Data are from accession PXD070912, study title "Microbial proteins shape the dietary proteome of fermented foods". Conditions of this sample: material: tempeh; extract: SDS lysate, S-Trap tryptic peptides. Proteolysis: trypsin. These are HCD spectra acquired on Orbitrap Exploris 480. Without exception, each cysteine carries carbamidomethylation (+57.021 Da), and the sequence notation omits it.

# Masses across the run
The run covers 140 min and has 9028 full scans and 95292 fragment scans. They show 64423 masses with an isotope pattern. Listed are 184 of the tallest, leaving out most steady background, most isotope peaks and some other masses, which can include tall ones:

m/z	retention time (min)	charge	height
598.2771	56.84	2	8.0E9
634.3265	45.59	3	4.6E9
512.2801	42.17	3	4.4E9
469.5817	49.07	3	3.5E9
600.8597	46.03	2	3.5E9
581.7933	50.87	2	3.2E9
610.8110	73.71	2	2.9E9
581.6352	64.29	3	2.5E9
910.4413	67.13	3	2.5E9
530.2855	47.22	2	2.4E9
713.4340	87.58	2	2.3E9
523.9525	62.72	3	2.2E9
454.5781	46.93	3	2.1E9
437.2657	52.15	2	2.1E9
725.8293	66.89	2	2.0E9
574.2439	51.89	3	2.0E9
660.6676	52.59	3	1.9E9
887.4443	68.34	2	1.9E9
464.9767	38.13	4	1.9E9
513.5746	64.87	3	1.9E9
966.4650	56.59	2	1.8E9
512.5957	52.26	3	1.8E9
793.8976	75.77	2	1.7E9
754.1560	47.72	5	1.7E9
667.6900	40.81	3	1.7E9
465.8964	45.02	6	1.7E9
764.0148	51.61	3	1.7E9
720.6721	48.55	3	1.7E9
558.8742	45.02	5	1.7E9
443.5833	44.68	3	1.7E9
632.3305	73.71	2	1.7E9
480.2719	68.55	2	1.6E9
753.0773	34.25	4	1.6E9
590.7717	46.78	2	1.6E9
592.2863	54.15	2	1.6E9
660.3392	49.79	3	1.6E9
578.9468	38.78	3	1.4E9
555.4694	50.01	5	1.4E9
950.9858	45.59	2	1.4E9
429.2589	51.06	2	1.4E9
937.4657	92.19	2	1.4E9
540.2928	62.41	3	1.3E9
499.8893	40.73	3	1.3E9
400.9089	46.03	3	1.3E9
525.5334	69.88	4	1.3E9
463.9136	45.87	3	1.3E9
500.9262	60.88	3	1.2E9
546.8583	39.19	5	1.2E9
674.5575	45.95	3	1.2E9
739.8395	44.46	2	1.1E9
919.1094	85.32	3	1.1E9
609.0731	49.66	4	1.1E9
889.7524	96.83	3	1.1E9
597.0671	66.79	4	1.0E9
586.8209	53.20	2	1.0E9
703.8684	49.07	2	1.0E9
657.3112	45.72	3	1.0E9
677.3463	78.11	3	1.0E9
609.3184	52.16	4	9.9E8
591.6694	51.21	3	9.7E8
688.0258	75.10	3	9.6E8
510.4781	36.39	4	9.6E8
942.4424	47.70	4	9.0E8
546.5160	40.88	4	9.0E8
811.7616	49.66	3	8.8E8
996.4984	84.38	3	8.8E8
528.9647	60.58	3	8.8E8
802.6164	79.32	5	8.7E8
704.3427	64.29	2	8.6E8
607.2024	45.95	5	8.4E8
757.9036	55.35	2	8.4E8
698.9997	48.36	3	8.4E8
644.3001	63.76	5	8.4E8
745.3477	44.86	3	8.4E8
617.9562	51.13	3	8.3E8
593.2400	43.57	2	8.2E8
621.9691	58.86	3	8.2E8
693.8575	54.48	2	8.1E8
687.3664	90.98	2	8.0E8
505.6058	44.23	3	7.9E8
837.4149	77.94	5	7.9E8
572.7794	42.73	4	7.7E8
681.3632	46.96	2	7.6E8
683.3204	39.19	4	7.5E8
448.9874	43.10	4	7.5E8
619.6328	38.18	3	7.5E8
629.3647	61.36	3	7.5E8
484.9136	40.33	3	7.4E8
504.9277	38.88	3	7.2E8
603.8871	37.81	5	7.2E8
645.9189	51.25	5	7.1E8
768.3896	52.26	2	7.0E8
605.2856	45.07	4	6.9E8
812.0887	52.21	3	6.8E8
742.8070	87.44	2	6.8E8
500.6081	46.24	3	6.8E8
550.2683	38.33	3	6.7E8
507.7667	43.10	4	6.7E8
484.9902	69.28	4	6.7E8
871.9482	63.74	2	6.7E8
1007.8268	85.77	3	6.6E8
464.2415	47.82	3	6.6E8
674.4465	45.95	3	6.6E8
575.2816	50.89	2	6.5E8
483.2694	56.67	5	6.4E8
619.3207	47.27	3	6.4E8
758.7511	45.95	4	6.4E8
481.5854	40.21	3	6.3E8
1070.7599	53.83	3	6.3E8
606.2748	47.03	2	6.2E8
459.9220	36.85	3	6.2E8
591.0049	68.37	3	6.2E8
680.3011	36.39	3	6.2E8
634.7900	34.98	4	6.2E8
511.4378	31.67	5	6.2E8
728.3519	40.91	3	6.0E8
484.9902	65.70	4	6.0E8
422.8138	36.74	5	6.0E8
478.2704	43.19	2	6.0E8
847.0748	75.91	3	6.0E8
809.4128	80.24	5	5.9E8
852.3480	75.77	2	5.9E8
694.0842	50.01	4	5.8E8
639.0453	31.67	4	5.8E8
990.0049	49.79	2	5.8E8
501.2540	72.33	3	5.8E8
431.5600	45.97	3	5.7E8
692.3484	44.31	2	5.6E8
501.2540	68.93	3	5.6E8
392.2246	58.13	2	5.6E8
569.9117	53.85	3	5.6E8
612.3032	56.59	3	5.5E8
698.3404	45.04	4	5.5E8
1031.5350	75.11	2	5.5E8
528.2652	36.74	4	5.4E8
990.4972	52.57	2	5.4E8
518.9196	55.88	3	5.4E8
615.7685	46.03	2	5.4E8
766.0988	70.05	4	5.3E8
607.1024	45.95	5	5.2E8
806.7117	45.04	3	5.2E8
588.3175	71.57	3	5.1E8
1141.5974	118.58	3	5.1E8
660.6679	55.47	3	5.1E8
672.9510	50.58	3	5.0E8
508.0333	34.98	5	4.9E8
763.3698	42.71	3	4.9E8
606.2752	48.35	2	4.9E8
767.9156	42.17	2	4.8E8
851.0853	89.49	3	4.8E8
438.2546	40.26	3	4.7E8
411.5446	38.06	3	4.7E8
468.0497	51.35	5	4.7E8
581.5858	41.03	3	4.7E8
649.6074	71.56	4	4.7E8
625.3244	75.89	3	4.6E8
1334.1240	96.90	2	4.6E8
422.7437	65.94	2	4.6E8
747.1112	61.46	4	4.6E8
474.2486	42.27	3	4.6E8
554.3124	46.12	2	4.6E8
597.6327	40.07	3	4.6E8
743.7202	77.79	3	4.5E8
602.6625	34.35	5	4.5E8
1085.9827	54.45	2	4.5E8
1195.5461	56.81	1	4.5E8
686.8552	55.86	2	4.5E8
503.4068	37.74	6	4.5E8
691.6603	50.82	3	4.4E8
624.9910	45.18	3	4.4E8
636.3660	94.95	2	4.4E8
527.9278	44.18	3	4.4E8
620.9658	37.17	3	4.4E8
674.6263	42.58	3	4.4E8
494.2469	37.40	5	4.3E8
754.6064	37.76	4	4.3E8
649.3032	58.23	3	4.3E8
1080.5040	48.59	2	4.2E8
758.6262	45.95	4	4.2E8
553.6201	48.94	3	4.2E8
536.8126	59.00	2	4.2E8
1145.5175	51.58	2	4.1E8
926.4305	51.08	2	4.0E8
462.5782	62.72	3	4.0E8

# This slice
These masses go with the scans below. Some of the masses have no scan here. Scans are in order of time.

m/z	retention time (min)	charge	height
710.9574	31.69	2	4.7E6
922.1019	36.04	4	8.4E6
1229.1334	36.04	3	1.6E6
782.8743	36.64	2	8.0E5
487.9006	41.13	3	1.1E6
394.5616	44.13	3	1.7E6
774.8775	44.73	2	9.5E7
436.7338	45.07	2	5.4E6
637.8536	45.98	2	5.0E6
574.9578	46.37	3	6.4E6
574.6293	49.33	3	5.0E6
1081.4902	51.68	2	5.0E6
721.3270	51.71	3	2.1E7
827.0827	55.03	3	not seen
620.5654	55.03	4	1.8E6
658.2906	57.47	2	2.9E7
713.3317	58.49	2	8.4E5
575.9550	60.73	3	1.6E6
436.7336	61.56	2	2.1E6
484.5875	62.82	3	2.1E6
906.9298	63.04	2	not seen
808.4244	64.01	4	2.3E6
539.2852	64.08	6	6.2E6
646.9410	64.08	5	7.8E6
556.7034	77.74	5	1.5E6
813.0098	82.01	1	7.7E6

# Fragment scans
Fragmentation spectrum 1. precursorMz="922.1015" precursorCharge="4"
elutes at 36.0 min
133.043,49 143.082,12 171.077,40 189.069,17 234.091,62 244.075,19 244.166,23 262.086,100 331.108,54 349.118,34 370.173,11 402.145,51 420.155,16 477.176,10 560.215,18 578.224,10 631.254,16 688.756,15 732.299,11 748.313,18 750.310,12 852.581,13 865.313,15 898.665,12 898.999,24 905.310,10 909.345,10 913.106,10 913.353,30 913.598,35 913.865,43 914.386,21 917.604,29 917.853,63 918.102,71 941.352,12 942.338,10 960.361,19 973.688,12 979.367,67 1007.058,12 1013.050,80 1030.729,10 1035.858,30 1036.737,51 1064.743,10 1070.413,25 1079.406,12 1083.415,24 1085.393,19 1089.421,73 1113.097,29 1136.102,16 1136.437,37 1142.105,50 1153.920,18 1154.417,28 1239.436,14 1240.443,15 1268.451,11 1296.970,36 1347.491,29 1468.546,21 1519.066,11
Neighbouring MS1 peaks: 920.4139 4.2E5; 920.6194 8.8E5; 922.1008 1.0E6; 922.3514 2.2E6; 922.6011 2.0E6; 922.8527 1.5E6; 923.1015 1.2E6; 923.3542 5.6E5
Annotation: y2 +PK 244.166 | y6 748.313 | y9 +GCN 1079.406 | y10 +C 1239.436 | y11^2 +H 688.756 | y15^2 905.310 | y17^2 +TC 1035.858 | y18^2 +V 1085.393 | y19^2 +H 1153.920 | y22^2 +GGD 1268.451 | y23^2 +G 1296.970 | y24^2 +T 1347.491 | y24^3 898.665 | y26^3 +GA 941.352 | y27^3 +G 960.361 | y28^2 +G 1468.546 | y28^3 979.367 | y29^2 +T 1519.066 | y29^3 1013.050 | y30^3 +A 1036.737 | y31^3 +T 1070.413 | y32^3 +G 1089.421 | y33^3 +A 1113.097 | y34^3 +S 1142.105 | b2 +CT 262.086 | b3 +S 349.118 | b4 +A 420.155 | b5 +G 477.176 | b6 +T 578.224 | b8 +AT 750.310 | b2-H2O 244.075 | b3-H2O 331.108 | b4-H2O 402.145 | b6-H2O 560.215 | b7-H2O 631.254 | b8-H2O 732.299 | a1 133.043 | a2 234.091 | p-H2O^4 917.604 | p-NH3^4 917.853 | y24^3 M+1 898.999 | p-NH3^4 M+1 918.102 | y19^2 M+1 1154.417 | y10 M+1 1240.443
Peptide: CTSAGTATGGGATGGGDHVTCSCGEHCGCNPCSCPK, confident, 99%

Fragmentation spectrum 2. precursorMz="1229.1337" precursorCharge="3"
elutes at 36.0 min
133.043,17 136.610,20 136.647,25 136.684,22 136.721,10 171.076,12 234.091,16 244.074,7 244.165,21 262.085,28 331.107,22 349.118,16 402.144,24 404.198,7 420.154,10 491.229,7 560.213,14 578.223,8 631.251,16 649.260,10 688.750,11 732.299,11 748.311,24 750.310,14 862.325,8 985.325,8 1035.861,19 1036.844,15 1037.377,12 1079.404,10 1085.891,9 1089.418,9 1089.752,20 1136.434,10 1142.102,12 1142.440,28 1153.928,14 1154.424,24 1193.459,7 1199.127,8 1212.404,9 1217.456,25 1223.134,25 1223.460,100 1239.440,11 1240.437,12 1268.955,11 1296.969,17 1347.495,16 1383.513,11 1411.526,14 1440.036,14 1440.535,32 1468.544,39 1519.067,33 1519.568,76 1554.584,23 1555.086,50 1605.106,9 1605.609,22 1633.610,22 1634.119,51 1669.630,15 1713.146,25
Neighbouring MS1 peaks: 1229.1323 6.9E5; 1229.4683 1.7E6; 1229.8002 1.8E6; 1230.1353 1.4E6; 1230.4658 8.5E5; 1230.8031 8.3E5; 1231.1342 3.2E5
Same neutral mass as scan 1, in a different charge state and at about the same time. Recurring here: that scan's y11^2, y17^2, y19^2, y23^2, y24^2, y28^2, y29^2 and y34^3.
Annotation: y2 +PK 244.165 | y3 +C 404.198 | y4 +S 491.229 | y6 +PC 748.311 | y9 +GCN 1079.404 | y10 +C 1239.440 | y11^2 +H 688.750 | y16^2 985.325 | y17^2 +T 1035.861 | y19^2 +HV 1153.928 | y23^2 1296.969 | y24^2 +T 1347.495 | y26^2 +GA 1411.526 | y27^2 +G 1440.036 | y28^2 +G 1468.544 | y29^2 +T 1519.067 | y30^2 +A 1554.584 | y31^2 +T 1605.106 | y32^2 +G 1633.610 | y34^3 +SA 1142.102 | b2 +CT 262.085 | b3 +S 349.118 | b4 +A 420.154 | b6 +GT 578.223 | b7 +A 649.260 | b8 +T 750.310 | b2-H2O 244.074 | b3-H2O 331.107 | b4-H2O 402.144 | b6-H2O 560.213 | b7-H2O 631.251 | b8-H2O 732.299 | a1 133.043 | a2 234.091 | p-H2O^3 1223.134 | p-NH3^3 1223.460 | y34^3 M+1 1142.440 | y19^2 M+1 1154.424 | y10 M+1 1240.437 | y27^2 M+1 1440.535 | y29^2 M+1 1519.568 | y30^2 M+1 1555.086 | y31^2 M+1 1605.609 | y32^2 M+1 1634.119
Peptide: CTSAGTATGGGATGGGDHVTCSCGEHCGCNPCSCPK, confident, 99%

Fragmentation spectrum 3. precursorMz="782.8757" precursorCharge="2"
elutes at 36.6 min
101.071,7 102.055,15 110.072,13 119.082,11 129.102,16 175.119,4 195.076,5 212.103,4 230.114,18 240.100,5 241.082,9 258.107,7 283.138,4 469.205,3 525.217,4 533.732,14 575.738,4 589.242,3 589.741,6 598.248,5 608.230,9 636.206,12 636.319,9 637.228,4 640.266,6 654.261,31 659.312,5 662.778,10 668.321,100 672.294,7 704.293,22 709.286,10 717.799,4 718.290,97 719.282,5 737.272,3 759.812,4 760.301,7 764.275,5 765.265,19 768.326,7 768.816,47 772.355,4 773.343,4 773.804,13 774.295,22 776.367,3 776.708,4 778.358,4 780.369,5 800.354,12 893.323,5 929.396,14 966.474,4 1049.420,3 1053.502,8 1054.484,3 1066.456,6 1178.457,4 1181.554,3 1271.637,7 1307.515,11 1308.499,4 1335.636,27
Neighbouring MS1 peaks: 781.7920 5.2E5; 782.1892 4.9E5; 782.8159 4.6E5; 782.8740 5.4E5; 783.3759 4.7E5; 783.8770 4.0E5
Annotation: y1 +R 175.119 | y7 780.369 | y9 +SV 966.474 | y10 +S 1053.502 | y12 +GA 1181.554 | y14 +PG 1335.636 | y14^2 668.321 | b2 +TQ 230.114 | y14-CH4SO 1271.637 | y14-CH4SO^2 636.319 | y14-H2O^2 659.312 | b2-H2O 212.103 | QPG internal 283.138 | imm Q 101.071
Peptide: TQPGGASSVM[+15.9949]QSAATR, probable, 90%

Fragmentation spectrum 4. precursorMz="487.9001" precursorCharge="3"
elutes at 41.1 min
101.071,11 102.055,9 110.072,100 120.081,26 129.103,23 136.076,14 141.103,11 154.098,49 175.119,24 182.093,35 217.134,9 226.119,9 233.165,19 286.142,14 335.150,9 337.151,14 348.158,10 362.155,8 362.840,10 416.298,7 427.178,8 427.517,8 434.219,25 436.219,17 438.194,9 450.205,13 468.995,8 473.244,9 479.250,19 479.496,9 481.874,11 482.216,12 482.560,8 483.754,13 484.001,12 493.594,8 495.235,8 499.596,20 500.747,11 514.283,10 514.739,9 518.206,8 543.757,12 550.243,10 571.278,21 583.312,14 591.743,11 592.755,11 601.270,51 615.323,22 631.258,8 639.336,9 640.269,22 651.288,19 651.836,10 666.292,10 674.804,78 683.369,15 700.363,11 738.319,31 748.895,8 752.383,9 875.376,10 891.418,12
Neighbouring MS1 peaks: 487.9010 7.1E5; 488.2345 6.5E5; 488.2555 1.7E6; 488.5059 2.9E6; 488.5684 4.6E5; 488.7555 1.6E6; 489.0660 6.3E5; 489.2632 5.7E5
Annotation: y1 +R 175.119 | y2 +C 335.150 | y3 +V 434.219 | y4 +H 571.278 | y4^2 286.142 | y8^2 543.757 | y8^3 362.840 | y9^2 +D 601.270 | y10^2 +F 674.804 | y10^3 450.205 | b7 891.418 | b8^2 +H 514.739 | y9-NH3^2 592.755 | y10-NH3^2 666.292 | b4-H2O 514.283 | a2 233.165 | imm Q 101.071 | imm H 110.072 | imm F 120.081
Peptide: LFDRQCAHVCR, confident, 99%

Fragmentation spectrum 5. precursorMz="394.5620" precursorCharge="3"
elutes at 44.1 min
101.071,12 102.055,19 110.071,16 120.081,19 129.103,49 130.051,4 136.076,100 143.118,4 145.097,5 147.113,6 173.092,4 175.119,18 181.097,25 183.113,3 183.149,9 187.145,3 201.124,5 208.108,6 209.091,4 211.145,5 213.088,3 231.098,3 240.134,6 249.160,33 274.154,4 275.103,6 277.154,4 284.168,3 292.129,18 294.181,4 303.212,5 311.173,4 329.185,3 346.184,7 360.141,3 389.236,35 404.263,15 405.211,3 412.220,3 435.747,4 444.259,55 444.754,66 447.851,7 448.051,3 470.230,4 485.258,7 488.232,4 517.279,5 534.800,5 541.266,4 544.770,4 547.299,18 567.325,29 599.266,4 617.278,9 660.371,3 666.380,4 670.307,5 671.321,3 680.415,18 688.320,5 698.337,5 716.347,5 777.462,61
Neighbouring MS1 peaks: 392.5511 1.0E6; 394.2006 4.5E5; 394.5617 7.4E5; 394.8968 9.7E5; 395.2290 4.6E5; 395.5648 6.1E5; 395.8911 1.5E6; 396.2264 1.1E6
Annotation: y1 +R 175.119 | y2 +K 303.212 | y3 +T 404.263 | y4 +Y 567.325 | y4^2 284.168 | y5 +L 680.415 | y6 +P 777.462 | y6^2 389.236 | y8^2 +YQ 534.800 | b2 +LY 277.154 | b3 +Q 405.211 | y7-H2O^2 444.259 | y7-NH3^2 444.754 | a2 249.160 | PL-CO internal 183.149 | PL internal 211.145 | YQ internal 292.129 | imm Q 101.071 | imm Y 136.076
Peptide: LYQPLYTKR, confident, 99%

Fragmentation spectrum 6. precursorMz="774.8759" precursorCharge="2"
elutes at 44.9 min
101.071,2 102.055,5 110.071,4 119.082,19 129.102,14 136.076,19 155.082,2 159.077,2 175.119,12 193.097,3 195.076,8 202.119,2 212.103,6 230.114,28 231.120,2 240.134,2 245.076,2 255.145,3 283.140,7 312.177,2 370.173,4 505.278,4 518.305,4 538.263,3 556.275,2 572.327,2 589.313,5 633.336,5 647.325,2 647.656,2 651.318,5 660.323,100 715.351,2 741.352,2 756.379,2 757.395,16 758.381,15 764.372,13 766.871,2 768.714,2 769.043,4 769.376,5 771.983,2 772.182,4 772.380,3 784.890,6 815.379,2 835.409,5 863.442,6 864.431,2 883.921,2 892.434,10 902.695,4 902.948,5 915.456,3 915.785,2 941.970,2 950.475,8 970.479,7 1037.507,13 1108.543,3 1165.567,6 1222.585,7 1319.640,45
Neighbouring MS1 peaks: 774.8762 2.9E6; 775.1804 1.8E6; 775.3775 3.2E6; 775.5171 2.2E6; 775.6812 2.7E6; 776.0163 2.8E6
Against scan 3, this peptide measures about 16.00 Da lighter. Shared peaks include scan 3's b2 and y1. Moved by the same mass: scan 3's y7 to 764.372, y9 to 950.475, y10 to 1037.507, y12 to 1165.567, y14 to 1319.640.
Annotation: y1 +R 175.119 | y5 505.278 | y6 +Q 633.336 | y7 +M 764.372 | y8 +V 863.442 | y9 +S 950.475 | y10 +S 1037.507 | y11 +A 1108.543 | y12 +G 1165.567 | y13 +G 1222.585 | y14 +P 1319.640 | y14^2 660.323 | b2 +TQ 230.114 | y14-H2O^2 651.318 | y15-H2O^2 715.351 | b2-H2O 212.103 | a2 202.119 | PG internal 155.082 | AS internal 159.077 | QPG internal 283.140 | PGGAS internal 370.173 | imm Q 101.071 | b2 M+1 231.120
Peptide: TQPGGASSVMQSAATR, confident, 99%

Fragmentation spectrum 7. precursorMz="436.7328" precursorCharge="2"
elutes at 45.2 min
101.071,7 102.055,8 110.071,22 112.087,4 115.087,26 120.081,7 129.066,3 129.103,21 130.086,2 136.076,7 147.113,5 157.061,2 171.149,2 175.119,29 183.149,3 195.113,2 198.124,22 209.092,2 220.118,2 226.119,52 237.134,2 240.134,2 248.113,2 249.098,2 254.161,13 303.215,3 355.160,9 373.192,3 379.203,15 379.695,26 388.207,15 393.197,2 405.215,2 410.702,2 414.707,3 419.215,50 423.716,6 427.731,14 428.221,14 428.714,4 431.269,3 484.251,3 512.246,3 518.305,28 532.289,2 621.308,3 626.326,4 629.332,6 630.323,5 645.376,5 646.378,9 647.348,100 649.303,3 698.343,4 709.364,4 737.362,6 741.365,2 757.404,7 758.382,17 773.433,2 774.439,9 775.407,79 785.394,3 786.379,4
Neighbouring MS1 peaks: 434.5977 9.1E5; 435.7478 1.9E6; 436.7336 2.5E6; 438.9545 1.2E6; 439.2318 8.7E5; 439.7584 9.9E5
Annotation: y1 +R 175.119 | y2 +K 303.215 | y3 +Q 431.269 | y4 +S 518.305 | y5 +E 647.348 | y6 +Q 775.407 | y6^2 388.207 | b2 +PQ 226.119 | b3 +E 355.160 | b6 +SQK 698.343 | y5-H2O 629.332 | y5-NH3 630.323 | y6-NH3 758.382 | y6-H2O^2 379.203 | y6-NH3^2 379.695 | b2-NH3 209.092 | a2 198.124 | p-H2O^2 427.731 | p-NH3^2 428.221 | imm Q 101.071 | imm E 102.055 | imm R-NH3 112.087
Peptide: PQESQKR, confident, 99%

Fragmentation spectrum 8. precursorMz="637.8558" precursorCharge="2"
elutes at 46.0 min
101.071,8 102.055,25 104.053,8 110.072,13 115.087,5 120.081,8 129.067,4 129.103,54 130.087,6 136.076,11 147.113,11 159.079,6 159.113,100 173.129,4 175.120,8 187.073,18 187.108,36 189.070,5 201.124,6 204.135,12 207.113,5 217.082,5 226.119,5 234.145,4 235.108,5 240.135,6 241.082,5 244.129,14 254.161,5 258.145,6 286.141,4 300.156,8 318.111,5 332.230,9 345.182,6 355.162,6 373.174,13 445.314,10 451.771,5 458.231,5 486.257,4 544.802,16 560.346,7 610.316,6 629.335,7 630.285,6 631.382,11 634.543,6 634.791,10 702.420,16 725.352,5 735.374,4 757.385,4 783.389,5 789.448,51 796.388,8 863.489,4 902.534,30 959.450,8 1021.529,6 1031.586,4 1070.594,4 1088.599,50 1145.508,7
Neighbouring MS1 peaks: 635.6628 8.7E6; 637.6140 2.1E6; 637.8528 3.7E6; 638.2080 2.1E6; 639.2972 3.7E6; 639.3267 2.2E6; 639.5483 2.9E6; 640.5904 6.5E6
Annotation: y1 +K 147.113 | y2 +G 204.135 | y3 +K 332.230 | y4 +L 445.314 | y5 +D 560.346 | y6 +A 631.382 | y7 +A 702.420 | y8 +S 789.448 | y9 +L 902.534 | y9^2 451.771 | y10 +E 1031.586 | y11 +G 1088.599 | y11^2 544.802 | b2 +SV 187.108 | b3 +G 244.129 | b4 +E 373.174 | b5 +L 486.257 | y1-H2O 129.103 | y1-NH3 130.087 | y11-H2O 1070.594 | b3-H2O 226.119 | b4-H2O 355.162 | a2 159.113 | p-NH3^2 629.335 | LS-CO internal 173.129 | GE internal 187.073 | LS internal 201.124 | VGE internal 286.141 | GEL internal 300.156 | imm E 102.055
Peptide: SVGELSAADLKGK, confident, 99%

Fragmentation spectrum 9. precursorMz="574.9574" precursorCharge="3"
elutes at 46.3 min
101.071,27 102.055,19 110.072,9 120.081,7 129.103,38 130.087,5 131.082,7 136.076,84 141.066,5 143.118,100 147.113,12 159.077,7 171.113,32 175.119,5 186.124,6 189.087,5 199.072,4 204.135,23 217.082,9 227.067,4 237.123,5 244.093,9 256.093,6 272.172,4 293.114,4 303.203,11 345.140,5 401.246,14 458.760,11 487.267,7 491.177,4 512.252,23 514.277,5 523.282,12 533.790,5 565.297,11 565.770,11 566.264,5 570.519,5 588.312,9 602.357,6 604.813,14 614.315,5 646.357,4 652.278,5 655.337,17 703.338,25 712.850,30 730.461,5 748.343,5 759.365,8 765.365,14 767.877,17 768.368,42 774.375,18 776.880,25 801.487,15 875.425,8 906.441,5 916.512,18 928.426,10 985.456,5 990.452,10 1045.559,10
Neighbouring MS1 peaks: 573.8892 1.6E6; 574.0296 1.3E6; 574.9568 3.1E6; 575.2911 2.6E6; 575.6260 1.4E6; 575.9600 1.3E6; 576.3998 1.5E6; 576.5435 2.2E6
Annotation: y1 +K 147.113 | y2 +G 204.135 | y3 +V 303.203 | y6 +EAV 602.357 | y8 +AK 801.487 | y8^2 401.246 | y9 +N[+0.9840] 916.512 | y9^2 458.760 | y10 +E 1045.559 | y10^2 523.282 | y11^2 +Y 604.813 | y12^2 +T 655.337 | y13^2 +D 712.850 | y14^2 +Q 776.880 | b2 +AV 171.113 | y1-H2O 129.103 | y1-NH3 130.087 | y2-H2O 186.124 | y10-H2O^2 514.277 | y14-H2O^2 767.877 | y14-NH3^2 768.368 | a2 143.118 | DT-CO internal 189.087 | DT-H2O internal 199.072 | DT internal 217.082 | QD internal 244.093 | YE internal 293.114 | QDT internal 345.140 | imm Q 101.071 | imm E 102.055 | imm Y 136.076
Peptide: AVQDTYEN[+0.9840]AKEAVVGK, confident, 99%

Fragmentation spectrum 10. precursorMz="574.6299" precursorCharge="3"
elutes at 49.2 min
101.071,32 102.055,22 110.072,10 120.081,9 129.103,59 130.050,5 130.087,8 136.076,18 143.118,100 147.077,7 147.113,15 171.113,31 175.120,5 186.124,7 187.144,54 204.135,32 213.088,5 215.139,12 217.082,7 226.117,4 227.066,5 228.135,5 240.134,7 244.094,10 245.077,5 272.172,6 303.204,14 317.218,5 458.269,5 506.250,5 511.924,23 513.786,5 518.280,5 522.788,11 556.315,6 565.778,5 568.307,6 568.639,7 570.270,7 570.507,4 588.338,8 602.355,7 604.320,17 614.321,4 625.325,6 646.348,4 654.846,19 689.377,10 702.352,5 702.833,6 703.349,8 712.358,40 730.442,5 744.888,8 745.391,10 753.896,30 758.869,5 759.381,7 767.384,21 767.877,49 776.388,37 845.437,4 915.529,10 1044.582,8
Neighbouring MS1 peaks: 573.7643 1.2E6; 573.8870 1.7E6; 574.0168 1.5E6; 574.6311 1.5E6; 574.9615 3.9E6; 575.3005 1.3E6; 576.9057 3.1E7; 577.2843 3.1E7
Against scan 9, the neutral mass is about 0.98 Da lighter. Recurring here: that scan's b2, y1, y2, y3 and y6. Moved by the same mass, divided by the ion's charge: that scan's y9 to 915.529, y9^2 to 458.269, y10^2 to 522.788, y11^2 to 604.320, y12^2 to 654.846.
Annotation: y1 +K 147.113 | y2 +G 204.135 | y3 +V 303.204 | y6 +EAV 602.355 | y7 +K 730.442 | y9 +NA 915.529 | y9^2 458.269 | y10^2 +E 522.788 | y11^2 +Y 604.320 | y12^2 +T 654.846 | y13^2 +D 712.358 | y14^2 +Q 776.388 | b2 +AV 171.113 | y1-H2O 129.103 | y1-NH3 130.087 | y2-H2O 186.124 | y10-H2O^2 513.786 | y13-H2O^2 703.349 | y14-H2O^2 767.384 | y14-NH3^2 767.877 | a2 143.118 | DT internal 217.082 | VQ internal 228.135 | QD internal 244.094 | imm Q 101.071 | imm E 102.055 | imm Y 136.076
Peptide: AVQDTYENAKEAVVGK, confident, 99%

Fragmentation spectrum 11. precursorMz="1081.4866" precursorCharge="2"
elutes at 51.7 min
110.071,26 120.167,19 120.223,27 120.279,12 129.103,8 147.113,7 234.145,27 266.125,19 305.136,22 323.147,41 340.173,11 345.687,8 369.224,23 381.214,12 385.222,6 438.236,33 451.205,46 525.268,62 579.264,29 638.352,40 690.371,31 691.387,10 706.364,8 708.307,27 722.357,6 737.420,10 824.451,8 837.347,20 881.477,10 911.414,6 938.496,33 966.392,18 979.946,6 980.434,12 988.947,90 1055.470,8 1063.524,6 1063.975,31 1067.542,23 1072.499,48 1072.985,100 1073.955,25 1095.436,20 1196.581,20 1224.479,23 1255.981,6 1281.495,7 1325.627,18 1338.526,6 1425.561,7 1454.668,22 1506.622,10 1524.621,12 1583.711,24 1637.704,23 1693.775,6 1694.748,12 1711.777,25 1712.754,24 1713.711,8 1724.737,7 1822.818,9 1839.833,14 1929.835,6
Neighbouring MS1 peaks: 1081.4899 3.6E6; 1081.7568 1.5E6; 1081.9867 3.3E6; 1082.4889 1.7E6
Annotation: y1 +K 147.113 | y2 +S 234.145 | y3 +F 381.214 | y4 +G 438.236 | y5 +S 525.268 | y6 +L 638.352 | y7 +V 737.420 | y8 +S 824.451 | y9 +G 881.477 | y10 +G 938.496 | y11 +E 1067.542 | y12 +E 1196.581 | y13 +E 1325.627 | y14 +E 1454.668 | y15 +E 1583.711 | y16 +Q 1711.777 | y17 +Q 1839.833 | y18^2 +H 988.947 | b3 +GQH 323.147 | b4 +Q 451.205 | b5 +Q 579.264 | b6 +E 708.307 | b7 +E 837.347 | b8 +E 966.392 | b9 +E 1095.436 | b10 +E 1224.479 | b11 +G 1281.495 | b12 +G 1338.526 | b13 +S 1425.561 | b14 +V 1524.621 | b15 +L 1637.704 | b16 +S 1724.737 | y1-H2O 129.103 | y16-NH3 1694.748 | y17-H2O^2 911.414 | y18-H2O^2 979.946 | y18-NH3^2 980.434 | b3-H2O 305.136 | b14-H2O 1506.622 | QH internal 266.125 | imm H 110.071
Peptide: GQHQQEEEEEGGSVLSGFSK, confident, 99%

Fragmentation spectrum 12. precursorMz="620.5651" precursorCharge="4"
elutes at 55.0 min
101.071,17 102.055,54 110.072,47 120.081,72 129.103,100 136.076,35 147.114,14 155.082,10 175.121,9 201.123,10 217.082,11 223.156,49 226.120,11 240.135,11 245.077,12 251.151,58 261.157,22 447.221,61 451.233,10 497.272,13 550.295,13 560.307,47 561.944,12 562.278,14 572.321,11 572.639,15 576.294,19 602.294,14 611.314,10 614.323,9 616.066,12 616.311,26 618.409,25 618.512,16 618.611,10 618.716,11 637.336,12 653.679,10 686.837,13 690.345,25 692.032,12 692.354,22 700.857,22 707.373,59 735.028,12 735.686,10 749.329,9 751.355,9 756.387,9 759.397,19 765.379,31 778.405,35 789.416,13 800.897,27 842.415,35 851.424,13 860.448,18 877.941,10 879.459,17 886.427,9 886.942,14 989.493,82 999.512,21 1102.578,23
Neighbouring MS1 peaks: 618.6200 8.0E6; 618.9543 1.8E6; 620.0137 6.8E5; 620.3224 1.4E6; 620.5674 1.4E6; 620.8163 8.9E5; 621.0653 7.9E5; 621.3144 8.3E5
Annotation: y1 +K 147.114 | y2 +N 261.157 | y4 +GE 447.221 | y5 +I 560.307 | y6 +F 707.373 | y7 +A 778.405 | y8 +T 879.459 | b9 886.427 | b10 +I 999.512 | b14^2 700.857 | b15^2 +E 765.379 | b16^2 +A 800.897 | b17^2 +T 851.424 | b18^2 +A 886.942 | y1-H2O 129.103 | y6-NH3 690.345 | b2-NH3 240.135 | b2-H2O^2 120.081 | b17-H2O^2 842.415 | b18-H2O^2 877.941 | p-H2O^4 616.066 | p-NH3^4 616.311 | GP internal 155.082 | DE-CO internal 217.082 | GPA internal 226.120 | DE internal 245.077 | imm Q 101.071 | imm E 102.055
Peptide: KQSGPASTEIKSADEATAFIGENK, probable, 90%

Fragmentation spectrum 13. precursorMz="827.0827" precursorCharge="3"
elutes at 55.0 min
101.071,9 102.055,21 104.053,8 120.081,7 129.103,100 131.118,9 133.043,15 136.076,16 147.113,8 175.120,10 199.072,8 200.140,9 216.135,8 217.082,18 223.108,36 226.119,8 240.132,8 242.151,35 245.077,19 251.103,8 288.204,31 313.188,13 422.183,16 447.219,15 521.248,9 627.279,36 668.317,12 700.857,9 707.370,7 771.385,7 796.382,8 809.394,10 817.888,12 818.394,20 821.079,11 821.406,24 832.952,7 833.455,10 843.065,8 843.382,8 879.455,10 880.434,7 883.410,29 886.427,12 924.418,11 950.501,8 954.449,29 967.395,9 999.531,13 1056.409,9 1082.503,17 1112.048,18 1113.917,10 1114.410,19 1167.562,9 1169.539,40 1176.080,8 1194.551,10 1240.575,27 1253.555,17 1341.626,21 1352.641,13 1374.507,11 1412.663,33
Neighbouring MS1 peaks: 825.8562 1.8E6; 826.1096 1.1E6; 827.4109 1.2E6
The same neutral mass as scan 12, at another charge and at about the same time. Shared peaks include scan 12's b9, b14^2, y1, y4, y6 and y8.
Annotation: y1 +K 147.113 | y4 +GEN 447.219 | y6 +FI 707.370 | y8 +TA 879.455 | y9 +A 950.501 | y11 +DE 1194.551 | y13 +SA 1352.641 | y22^2 1112.048 | y23^2 +Q 1176.080 | b9 886.427 | b14^2 700.857 | y1-H2O 129.103 | y13-NH3^2 668.317 | y23-NH3^2 1167.562 | b2-NH3 240.132 | p-H2O^3 821.079 | p-NH3^3 821.406 | imm Q 101.071 | imm E 102.055 | imm F 120.081
Peptide: KQSGPASTEIKSADEATAFIGENK, probable, 90%

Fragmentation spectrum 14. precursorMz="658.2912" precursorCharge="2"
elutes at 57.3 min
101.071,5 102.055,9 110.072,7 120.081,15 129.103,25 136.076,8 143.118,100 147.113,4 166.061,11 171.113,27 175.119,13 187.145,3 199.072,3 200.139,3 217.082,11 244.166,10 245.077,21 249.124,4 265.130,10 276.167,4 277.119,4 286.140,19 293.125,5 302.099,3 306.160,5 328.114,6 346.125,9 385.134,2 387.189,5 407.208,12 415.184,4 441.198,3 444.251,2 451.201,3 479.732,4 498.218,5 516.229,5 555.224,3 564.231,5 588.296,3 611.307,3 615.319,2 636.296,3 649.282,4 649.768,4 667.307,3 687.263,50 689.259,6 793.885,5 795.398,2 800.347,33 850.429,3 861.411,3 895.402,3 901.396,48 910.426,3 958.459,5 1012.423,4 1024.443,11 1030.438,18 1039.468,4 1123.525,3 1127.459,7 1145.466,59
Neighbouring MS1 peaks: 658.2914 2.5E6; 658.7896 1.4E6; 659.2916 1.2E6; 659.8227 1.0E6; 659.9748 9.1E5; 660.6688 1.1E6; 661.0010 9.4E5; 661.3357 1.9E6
Annotation: y1 +R 175.119 | y2 +T 276.167 | y5 +DFE 667.307 | y6 +K 795.398 | y7 +D 910.426 | y8 +E 1039.468 | b2 +FE 277.119 | b5 +EDK 649.282 | a2 249.124 | imm E 102.055 | imm F 120.081
Peptide: FEEDKDFETR, likely, 70%; else something else, unlikely, 30%

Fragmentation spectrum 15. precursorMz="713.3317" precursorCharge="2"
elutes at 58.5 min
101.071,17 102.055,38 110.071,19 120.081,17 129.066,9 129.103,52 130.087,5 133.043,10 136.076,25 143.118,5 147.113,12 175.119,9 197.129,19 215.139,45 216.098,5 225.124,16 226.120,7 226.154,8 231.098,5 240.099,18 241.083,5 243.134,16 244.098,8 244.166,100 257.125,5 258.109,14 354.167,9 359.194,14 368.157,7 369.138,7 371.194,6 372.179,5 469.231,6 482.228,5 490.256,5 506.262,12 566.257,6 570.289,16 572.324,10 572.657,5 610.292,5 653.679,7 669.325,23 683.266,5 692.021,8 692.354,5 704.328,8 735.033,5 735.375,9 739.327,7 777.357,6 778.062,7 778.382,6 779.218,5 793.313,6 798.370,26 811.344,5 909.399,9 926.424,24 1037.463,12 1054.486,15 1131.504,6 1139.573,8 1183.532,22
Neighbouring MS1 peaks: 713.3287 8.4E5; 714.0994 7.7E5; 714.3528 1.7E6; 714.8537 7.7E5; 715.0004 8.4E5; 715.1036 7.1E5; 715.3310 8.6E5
Annotation: y1 +K 147.113 | y2 +P 244.166 | y3 +D 359.194 | y4 +F 506.262 | y5 +Y 669.325 | y6 +E 798.370 | y7 +Q 926.424 | y8 +Q 1054.486 | y9 +E 1183.532 | b2 +EL 243.134 | b3 +E 372.179 | y1-H2O 129.103 | y1-NH3 130.087 | y2-H2O 226.154 | y7-NH3 909.399 | y8-NH3 1037.463 | b2-H2O 225.124 | b3-H2O 354.167 | b4-H2O 482.228 | b5-H2O 610.292 | b6-H2O 739.327 | a1 102.055 | a2 215.139 | p-H2O^2 704.328 | EQ-H2O internal 240.099 | QQ internal 257.125 | EQ internal 258.109 | LEQ internal 371.194 | imm Q 101.071 | imm F 120.081 | imm Y 136.076
Peptide: ELEQQEYFDPK, confident, 99%

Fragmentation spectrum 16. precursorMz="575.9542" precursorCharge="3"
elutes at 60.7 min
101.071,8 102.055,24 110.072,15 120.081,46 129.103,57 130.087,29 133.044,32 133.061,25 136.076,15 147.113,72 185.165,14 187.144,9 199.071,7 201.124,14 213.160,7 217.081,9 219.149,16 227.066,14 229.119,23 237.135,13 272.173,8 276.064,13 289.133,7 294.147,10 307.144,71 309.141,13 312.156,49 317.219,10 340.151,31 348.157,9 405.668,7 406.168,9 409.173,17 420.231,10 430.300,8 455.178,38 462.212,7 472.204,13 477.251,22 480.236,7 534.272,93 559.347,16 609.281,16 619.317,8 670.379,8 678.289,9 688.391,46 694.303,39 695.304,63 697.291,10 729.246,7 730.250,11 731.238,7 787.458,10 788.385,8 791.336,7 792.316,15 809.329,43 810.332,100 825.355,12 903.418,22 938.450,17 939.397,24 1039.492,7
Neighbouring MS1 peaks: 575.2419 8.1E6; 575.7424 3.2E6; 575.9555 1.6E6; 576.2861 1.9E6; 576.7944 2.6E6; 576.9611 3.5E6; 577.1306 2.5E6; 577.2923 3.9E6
Annotation: y1 +K 147.113 | y3 +AV 317.219 | y4 +I 430.300 | y5 +E 559.347 | y6 +E 688.391 | y7 +V 787.458 | b2 +VH 237.135 | b4 +GW 480.236 | b5 +E 609.281 | b7 +TD 825.355 | b8 +N 939.397 | y1-H2O 129.103 | y1-NH3 130.087 | y6-H2O 670.379 | NVEE internal 472.204 | imm E 102.055 | imm H 110.072
Peptide: VHGWETDNVEEIAVK, confident, 99%

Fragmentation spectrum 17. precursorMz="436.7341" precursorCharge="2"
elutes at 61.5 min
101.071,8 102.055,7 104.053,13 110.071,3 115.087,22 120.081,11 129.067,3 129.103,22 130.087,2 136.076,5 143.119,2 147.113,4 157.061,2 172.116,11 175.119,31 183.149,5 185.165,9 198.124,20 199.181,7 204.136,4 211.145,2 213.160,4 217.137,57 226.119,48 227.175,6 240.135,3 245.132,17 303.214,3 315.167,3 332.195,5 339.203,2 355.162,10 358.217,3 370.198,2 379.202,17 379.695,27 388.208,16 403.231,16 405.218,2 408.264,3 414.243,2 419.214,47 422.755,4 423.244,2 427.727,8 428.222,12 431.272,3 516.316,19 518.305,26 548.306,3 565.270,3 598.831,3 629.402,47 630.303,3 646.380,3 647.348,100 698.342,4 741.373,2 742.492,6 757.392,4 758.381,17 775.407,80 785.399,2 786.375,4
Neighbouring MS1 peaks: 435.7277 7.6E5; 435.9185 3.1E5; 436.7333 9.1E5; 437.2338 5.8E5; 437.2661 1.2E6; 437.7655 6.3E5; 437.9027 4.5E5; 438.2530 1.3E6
Same precursor as scan 7, but 16 min later. The peaks in common include scan 7's b6, y1, y2, y3, y4, y5, y6 and y6^2.
Annotation: y1 +R 175.119 | y2 +K 303.214 | y3 +Q 431.272 | y4 +S 518.305 | y5 +E 647.348 | y6 +Q 775.407 | y6^2 388.208 | b2 +PQ 226.119 | b3 +E 355.162 | b6 +SQK 698.342 | y3-NH3 414.243 | y6-H2O 757.392 | y6-NH3 758.381 | y6-H2O^2 379.202 | y6-NH3^2 379.695 | a2 198.124 | p-H2O^2 427.727 | p-NH3^2 428.222 | imm Q 101.071 | imm E 102.055
Peptide: PQESQKR, confident, 99%

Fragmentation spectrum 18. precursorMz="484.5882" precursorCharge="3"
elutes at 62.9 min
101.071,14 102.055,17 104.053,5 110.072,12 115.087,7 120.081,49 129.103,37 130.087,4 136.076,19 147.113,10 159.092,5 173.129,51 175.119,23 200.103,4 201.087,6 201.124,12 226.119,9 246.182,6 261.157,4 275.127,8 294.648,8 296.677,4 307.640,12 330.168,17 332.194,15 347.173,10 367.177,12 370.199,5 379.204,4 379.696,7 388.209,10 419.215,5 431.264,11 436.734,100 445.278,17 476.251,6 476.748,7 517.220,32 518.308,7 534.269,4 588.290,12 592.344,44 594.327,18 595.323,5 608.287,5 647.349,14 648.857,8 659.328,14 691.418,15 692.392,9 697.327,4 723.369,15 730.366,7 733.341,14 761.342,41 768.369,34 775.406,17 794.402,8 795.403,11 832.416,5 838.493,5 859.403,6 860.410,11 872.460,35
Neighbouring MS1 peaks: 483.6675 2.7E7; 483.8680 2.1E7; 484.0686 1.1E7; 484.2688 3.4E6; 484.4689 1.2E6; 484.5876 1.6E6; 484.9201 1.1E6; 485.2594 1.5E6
Annotation: y1 +K 147.113 | y2 +V 246.182 | y4 +AQ 445.278 | y5 +F 592.344 | y5^2 296.677 | y6 +V 691.418 | b5 517.220 | b6^2 +P 307.640 | b7 +F 761.342 | b8 +V 860.410 | y1-H2O 129.103 | y1-NH3 130.087 | a7 733.341 | a8 832.416 | FAQ internal 347.173 | imm Q 101.071 | imm M 104.053 | imm F 120.081
Peptide: MRDGGPFVFAQVK, confident, 99%
Likely co-fragmented peptide: HHLAEAAEYVGQK, 3+, precursor 484.91. Ions: b2 275.127 | y3 332.194 | b3 388.209 | y4 431.264 | b5 588.290 | y5 594.327 | b6 659.328 | y6 723.369 | b7 730.366 | y7 794.402 | b8 859.403

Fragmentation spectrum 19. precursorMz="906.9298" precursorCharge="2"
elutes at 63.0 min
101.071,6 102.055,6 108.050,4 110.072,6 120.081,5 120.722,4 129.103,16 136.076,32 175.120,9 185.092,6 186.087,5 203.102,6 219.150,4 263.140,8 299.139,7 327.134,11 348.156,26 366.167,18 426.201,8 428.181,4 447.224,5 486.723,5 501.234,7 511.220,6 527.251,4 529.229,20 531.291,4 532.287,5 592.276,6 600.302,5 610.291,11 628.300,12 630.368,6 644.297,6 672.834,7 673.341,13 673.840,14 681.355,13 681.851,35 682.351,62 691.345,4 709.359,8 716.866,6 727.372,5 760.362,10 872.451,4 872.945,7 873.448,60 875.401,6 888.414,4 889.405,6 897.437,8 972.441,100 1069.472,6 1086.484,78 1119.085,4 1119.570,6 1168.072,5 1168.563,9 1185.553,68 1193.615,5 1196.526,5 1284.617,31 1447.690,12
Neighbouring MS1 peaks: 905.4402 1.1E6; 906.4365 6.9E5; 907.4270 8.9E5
Annotation: y1 +R 175.120 | y4 +ENL 531.291 | y6 +ND 760.362 | y8 +PD 972.441 | y8^2 486.723 | y9 +N 1086.484 | y10 +V 1185.553 | y11 +V 1284.617 | y12 +Y 1447.690 | b2 +TT 203.102 | b3 +Y 366.167 | b4 +Y 529.229 | b5 +V 628.300 | b6 +V 727.372 | b2-H2O 185.092 | b3-H2O 348.156 | b4-H2O 511.220 | b5-H2O 610.291 | b6-H2O 709.359 | a4 501.234 | a5 600.302 | YV internal 263.140 | YY-CO internal 299.139 | YY internal 327.134 | YYV internal 426.201 | TYY internal 428.181 | TYYV internal 527.251 | imm E 102.055 | imm Y 136.076
Peptide: TTYYVVNPDNDENLR, confident, 99%

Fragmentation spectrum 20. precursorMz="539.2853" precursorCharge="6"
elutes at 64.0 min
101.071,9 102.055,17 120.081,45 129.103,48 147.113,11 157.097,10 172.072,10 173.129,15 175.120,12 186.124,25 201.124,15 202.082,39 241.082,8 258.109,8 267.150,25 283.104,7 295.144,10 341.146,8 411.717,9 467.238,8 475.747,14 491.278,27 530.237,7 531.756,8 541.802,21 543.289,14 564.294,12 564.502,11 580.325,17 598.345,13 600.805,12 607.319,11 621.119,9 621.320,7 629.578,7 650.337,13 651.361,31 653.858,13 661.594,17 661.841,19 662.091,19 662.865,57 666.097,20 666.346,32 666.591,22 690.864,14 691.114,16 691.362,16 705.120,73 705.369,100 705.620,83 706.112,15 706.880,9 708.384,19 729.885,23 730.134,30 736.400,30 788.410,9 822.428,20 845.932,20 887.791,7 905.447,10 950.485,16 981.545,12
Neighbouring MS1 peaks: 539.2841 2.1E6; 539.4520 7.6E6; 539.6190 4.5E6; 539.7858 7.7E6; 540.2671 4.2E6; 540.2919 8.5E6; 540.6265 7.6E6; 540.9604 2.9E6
Annotation: y1 +R 175.120 | y9^2 543.289 | y10^2 +D 600.805 | y11^2 +V 650.337 | y13^2 +YL 788.410 | y14^2 +D 845.932 | y23^3 887.791 | b2 +IS 201.124 | b11^2 564.294 | b14^2 +VSV 706.880 | y16-H2O^2 950.485 | a2 173.129 | imm Q 101.071 | imm E 102.055
Peptide: ISNVGVEQDKGVSVKDYLVDKLRPGDEDR, probable, 90%

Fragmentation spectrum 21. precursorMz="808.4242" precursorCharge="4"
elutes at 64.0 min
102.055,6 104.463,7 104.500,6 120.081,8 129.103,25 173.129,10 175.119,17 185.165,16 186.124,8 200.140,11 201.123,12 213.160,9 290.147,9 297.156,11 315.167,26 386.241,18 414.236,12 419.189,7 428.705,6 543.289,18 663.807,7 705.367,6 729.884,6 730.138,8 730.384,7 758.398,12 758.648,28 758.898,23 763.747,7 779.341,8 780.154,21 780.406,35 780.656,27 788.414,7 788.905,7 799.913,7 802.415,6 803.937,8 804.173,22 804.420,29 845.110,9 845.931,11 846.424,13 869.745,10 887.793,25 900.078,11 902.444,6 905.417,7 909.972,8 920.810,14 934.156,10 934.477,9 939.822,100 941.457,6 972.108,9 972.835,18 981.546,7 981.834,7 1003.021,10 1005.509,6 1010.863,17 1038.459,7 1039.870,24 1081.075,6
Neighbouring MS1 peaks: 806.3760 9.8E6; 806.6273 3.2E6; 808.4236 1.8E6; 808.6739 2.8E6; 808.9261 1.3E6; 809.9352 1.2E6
The same neutral mass as scan 20, at another charge and at about the same time. The peaks in common include that scan's b2, y1, y9^2, y13^2, y14^2 and y23^3.
Annotation: y1 +R 175.119 | y2 +D 290.147 | y3 +E 419.189 | y9^2 543.289 | y13^2 788.414 | y14^2 +D 845.931 | y17^2 +SVK 1003.021 | y19^2 +GV 1081.075 | y20^3 +K 763.747 | y23^3 +EQD 887.793 | y24^3 +V 920.810 | y25^3 +G 939.822 | y26^3 +V 972.835 | y26^4 729.884 | y27^3 +N 1010.863 | y27^4 758.398 | y28^3 +S 1039.870 | y28^4 780.154 | b2 +IS 201.123 | b3 +N 315.167 | b4 +V 414.236 | b17^2 909.972 | b3-H2O 297.156 | a2 173.129 | a4 386.241 | p-NH3^4 804.173 | LV-CO internal 185.165 | KG internal 186.124 | LV internal 213.160 | imm E 102.055 | y26^4 M+1 730.138 | y26^4 M+2 730.384 | y27^4 M+1 758.648 | y27^4 M+2 758.898 | y28^4 M+1 780.406 | y28^4 M+2 780.656 | p-NH3^4 M+1 804.420
Peptide: ISNVGVEQDKGVSVKDYLVDKLRPGDEDR, confident, 99%

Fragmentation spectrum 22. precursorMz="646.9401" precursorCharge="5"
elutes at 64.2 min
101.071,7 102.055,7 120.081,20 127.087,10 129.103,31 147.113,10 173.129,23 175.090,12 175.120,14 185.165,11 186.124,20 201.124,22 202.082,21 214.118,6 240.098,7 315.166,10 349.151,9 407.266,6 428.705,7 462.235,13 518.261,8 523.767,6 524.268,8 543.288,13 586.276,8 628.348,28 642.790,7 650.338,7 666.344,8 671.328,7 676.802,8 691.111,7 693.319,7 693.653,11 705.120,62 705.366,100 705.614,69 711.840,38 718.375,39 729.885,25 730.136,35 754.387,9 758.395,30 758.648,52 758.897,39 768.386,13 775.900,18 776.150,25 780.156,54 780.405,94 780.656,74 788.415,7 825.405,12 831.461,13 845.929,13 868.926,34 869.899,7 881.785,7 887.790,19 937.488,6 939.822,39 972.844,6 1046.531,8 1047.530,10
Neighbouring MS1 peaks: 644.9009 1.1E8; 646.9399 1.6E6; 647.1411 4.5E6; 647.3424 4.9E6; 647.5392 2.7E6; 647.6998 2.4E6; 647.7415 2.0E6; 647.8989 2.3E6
The same neutral mass as scan 21, at another charge and at about the same time. Shared peaks include scan 21's b3, y1, y9^2, y13^2, y14^2, y23^3, y25^3 and y26^3.
Annotation: y1 +R 175.120 | y9^2 543.288 | y11^2 +VD 650.338 | y13^2 +YL 788.415 | y14^2 +D 845.929 | y23^3 887.790 | y25^3 +GV 939.822 | y26^3 +V 972.844 | b2 +IS 201.124 | b3 +N 315.166 | a2 173.129 | imm Q 101.071 | imm E 102.055
Peptide: ISNVGVEQDKGVSVKDYLVDKLRPGDEDR, probable, 90%

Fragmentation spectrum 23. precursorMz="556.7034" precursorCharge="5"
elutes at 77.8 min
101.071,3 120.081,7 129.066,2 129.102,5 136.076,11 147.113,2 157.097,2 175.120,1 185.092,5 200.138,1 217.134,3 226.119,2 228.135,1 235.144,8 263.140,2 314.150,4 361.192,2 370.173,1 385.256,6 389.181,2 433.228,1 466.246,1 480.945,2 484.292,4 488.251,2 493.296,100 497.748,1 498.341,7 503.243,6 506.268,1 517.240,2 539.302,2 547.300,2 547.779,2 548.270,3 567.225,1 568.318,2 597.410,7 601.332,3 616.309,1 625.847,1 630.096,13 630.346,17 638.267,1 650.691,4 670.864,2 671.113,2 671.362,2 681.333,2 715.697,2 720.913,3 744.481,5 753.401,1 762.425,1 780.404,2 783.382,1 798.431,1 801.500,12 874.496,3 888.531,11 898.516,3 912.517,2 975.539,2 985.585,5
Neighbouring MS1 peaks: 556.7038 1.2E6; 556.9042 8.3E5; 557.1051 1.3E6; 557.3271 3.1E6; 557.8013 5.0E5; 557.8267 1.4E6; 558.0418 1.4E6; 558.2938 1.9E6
Annotation: y1 +K 147.113 | y8 874.496 | y14^2 762.425 | y18^2 975.539 | y18^3 650.691 | b2 +VY 263.140 | b14^2 783.382 | y1-H2O 129.102 | a2 235.144 | imm Y 136.076
Peptide: VYPENKVPSLEHN[+0.9840]GKVLGESLDLIK, possible, 60%; else something else, possible, 40%

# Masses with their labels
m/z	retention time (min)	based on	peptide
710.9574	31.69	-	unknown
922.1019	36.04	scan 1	CTSAGTATGGGATGGGDHVTCSCGEHCGCNPCSCPK
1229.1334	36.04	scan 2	CTSAGTATGGGATGGGDHVTCSCGEHCGCNPCSCPK
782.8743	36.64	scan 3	TQPGGASSVM[+15.9949]QSAATR
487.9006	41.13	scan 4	LFDRQCAHVCR
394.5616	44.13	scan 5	LYQPLYTKR
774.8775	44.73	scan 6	TQPGGASSVMQSAATR
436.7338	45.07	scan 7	PQESQKR
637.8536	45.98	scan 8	SVGELSAADLKGK
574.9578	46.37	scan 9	AVQDTYEN[+0.9840]AKEAVVGK
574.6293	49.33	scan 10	AVQDTYENAKEAVVGK
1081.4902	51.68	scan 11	GQHQQEEEEEGGSVLSGFSK
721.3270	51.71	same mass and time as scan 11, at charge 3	GQHQQEEEEEGGSVLSGFSK
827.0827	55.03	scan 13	KQSGPASTEIKSADEATAFIGENK
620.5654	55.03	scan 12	KQSGPASTEIKSADEATAFIGENK
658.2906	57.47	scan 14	FEEDKDFETR (uncertain)
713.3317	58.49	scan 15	ELEQQEYFDPK
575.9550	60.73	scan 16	VHGWETDNVEEIAVK
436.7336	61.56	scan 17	PQESQKR
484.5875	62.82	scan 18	MRDGGPFVFAQVK
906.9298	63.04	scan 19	TTYYVVNPDNDENLR
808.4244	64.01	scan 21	ISNVGVEQDKGVSVKDYLVDKLRPGDEDR
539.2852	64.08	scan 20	ISNVGVEQDKGVSVKDYLVDKLRPGDEDR
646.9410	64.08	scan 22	ISNVGVEQDKGVSVKDYLVDKLRPGDEDR
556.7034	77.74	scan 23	VYPENKVPSLEHN[+0.9840]GKVLGESLDLIK (uncertain)
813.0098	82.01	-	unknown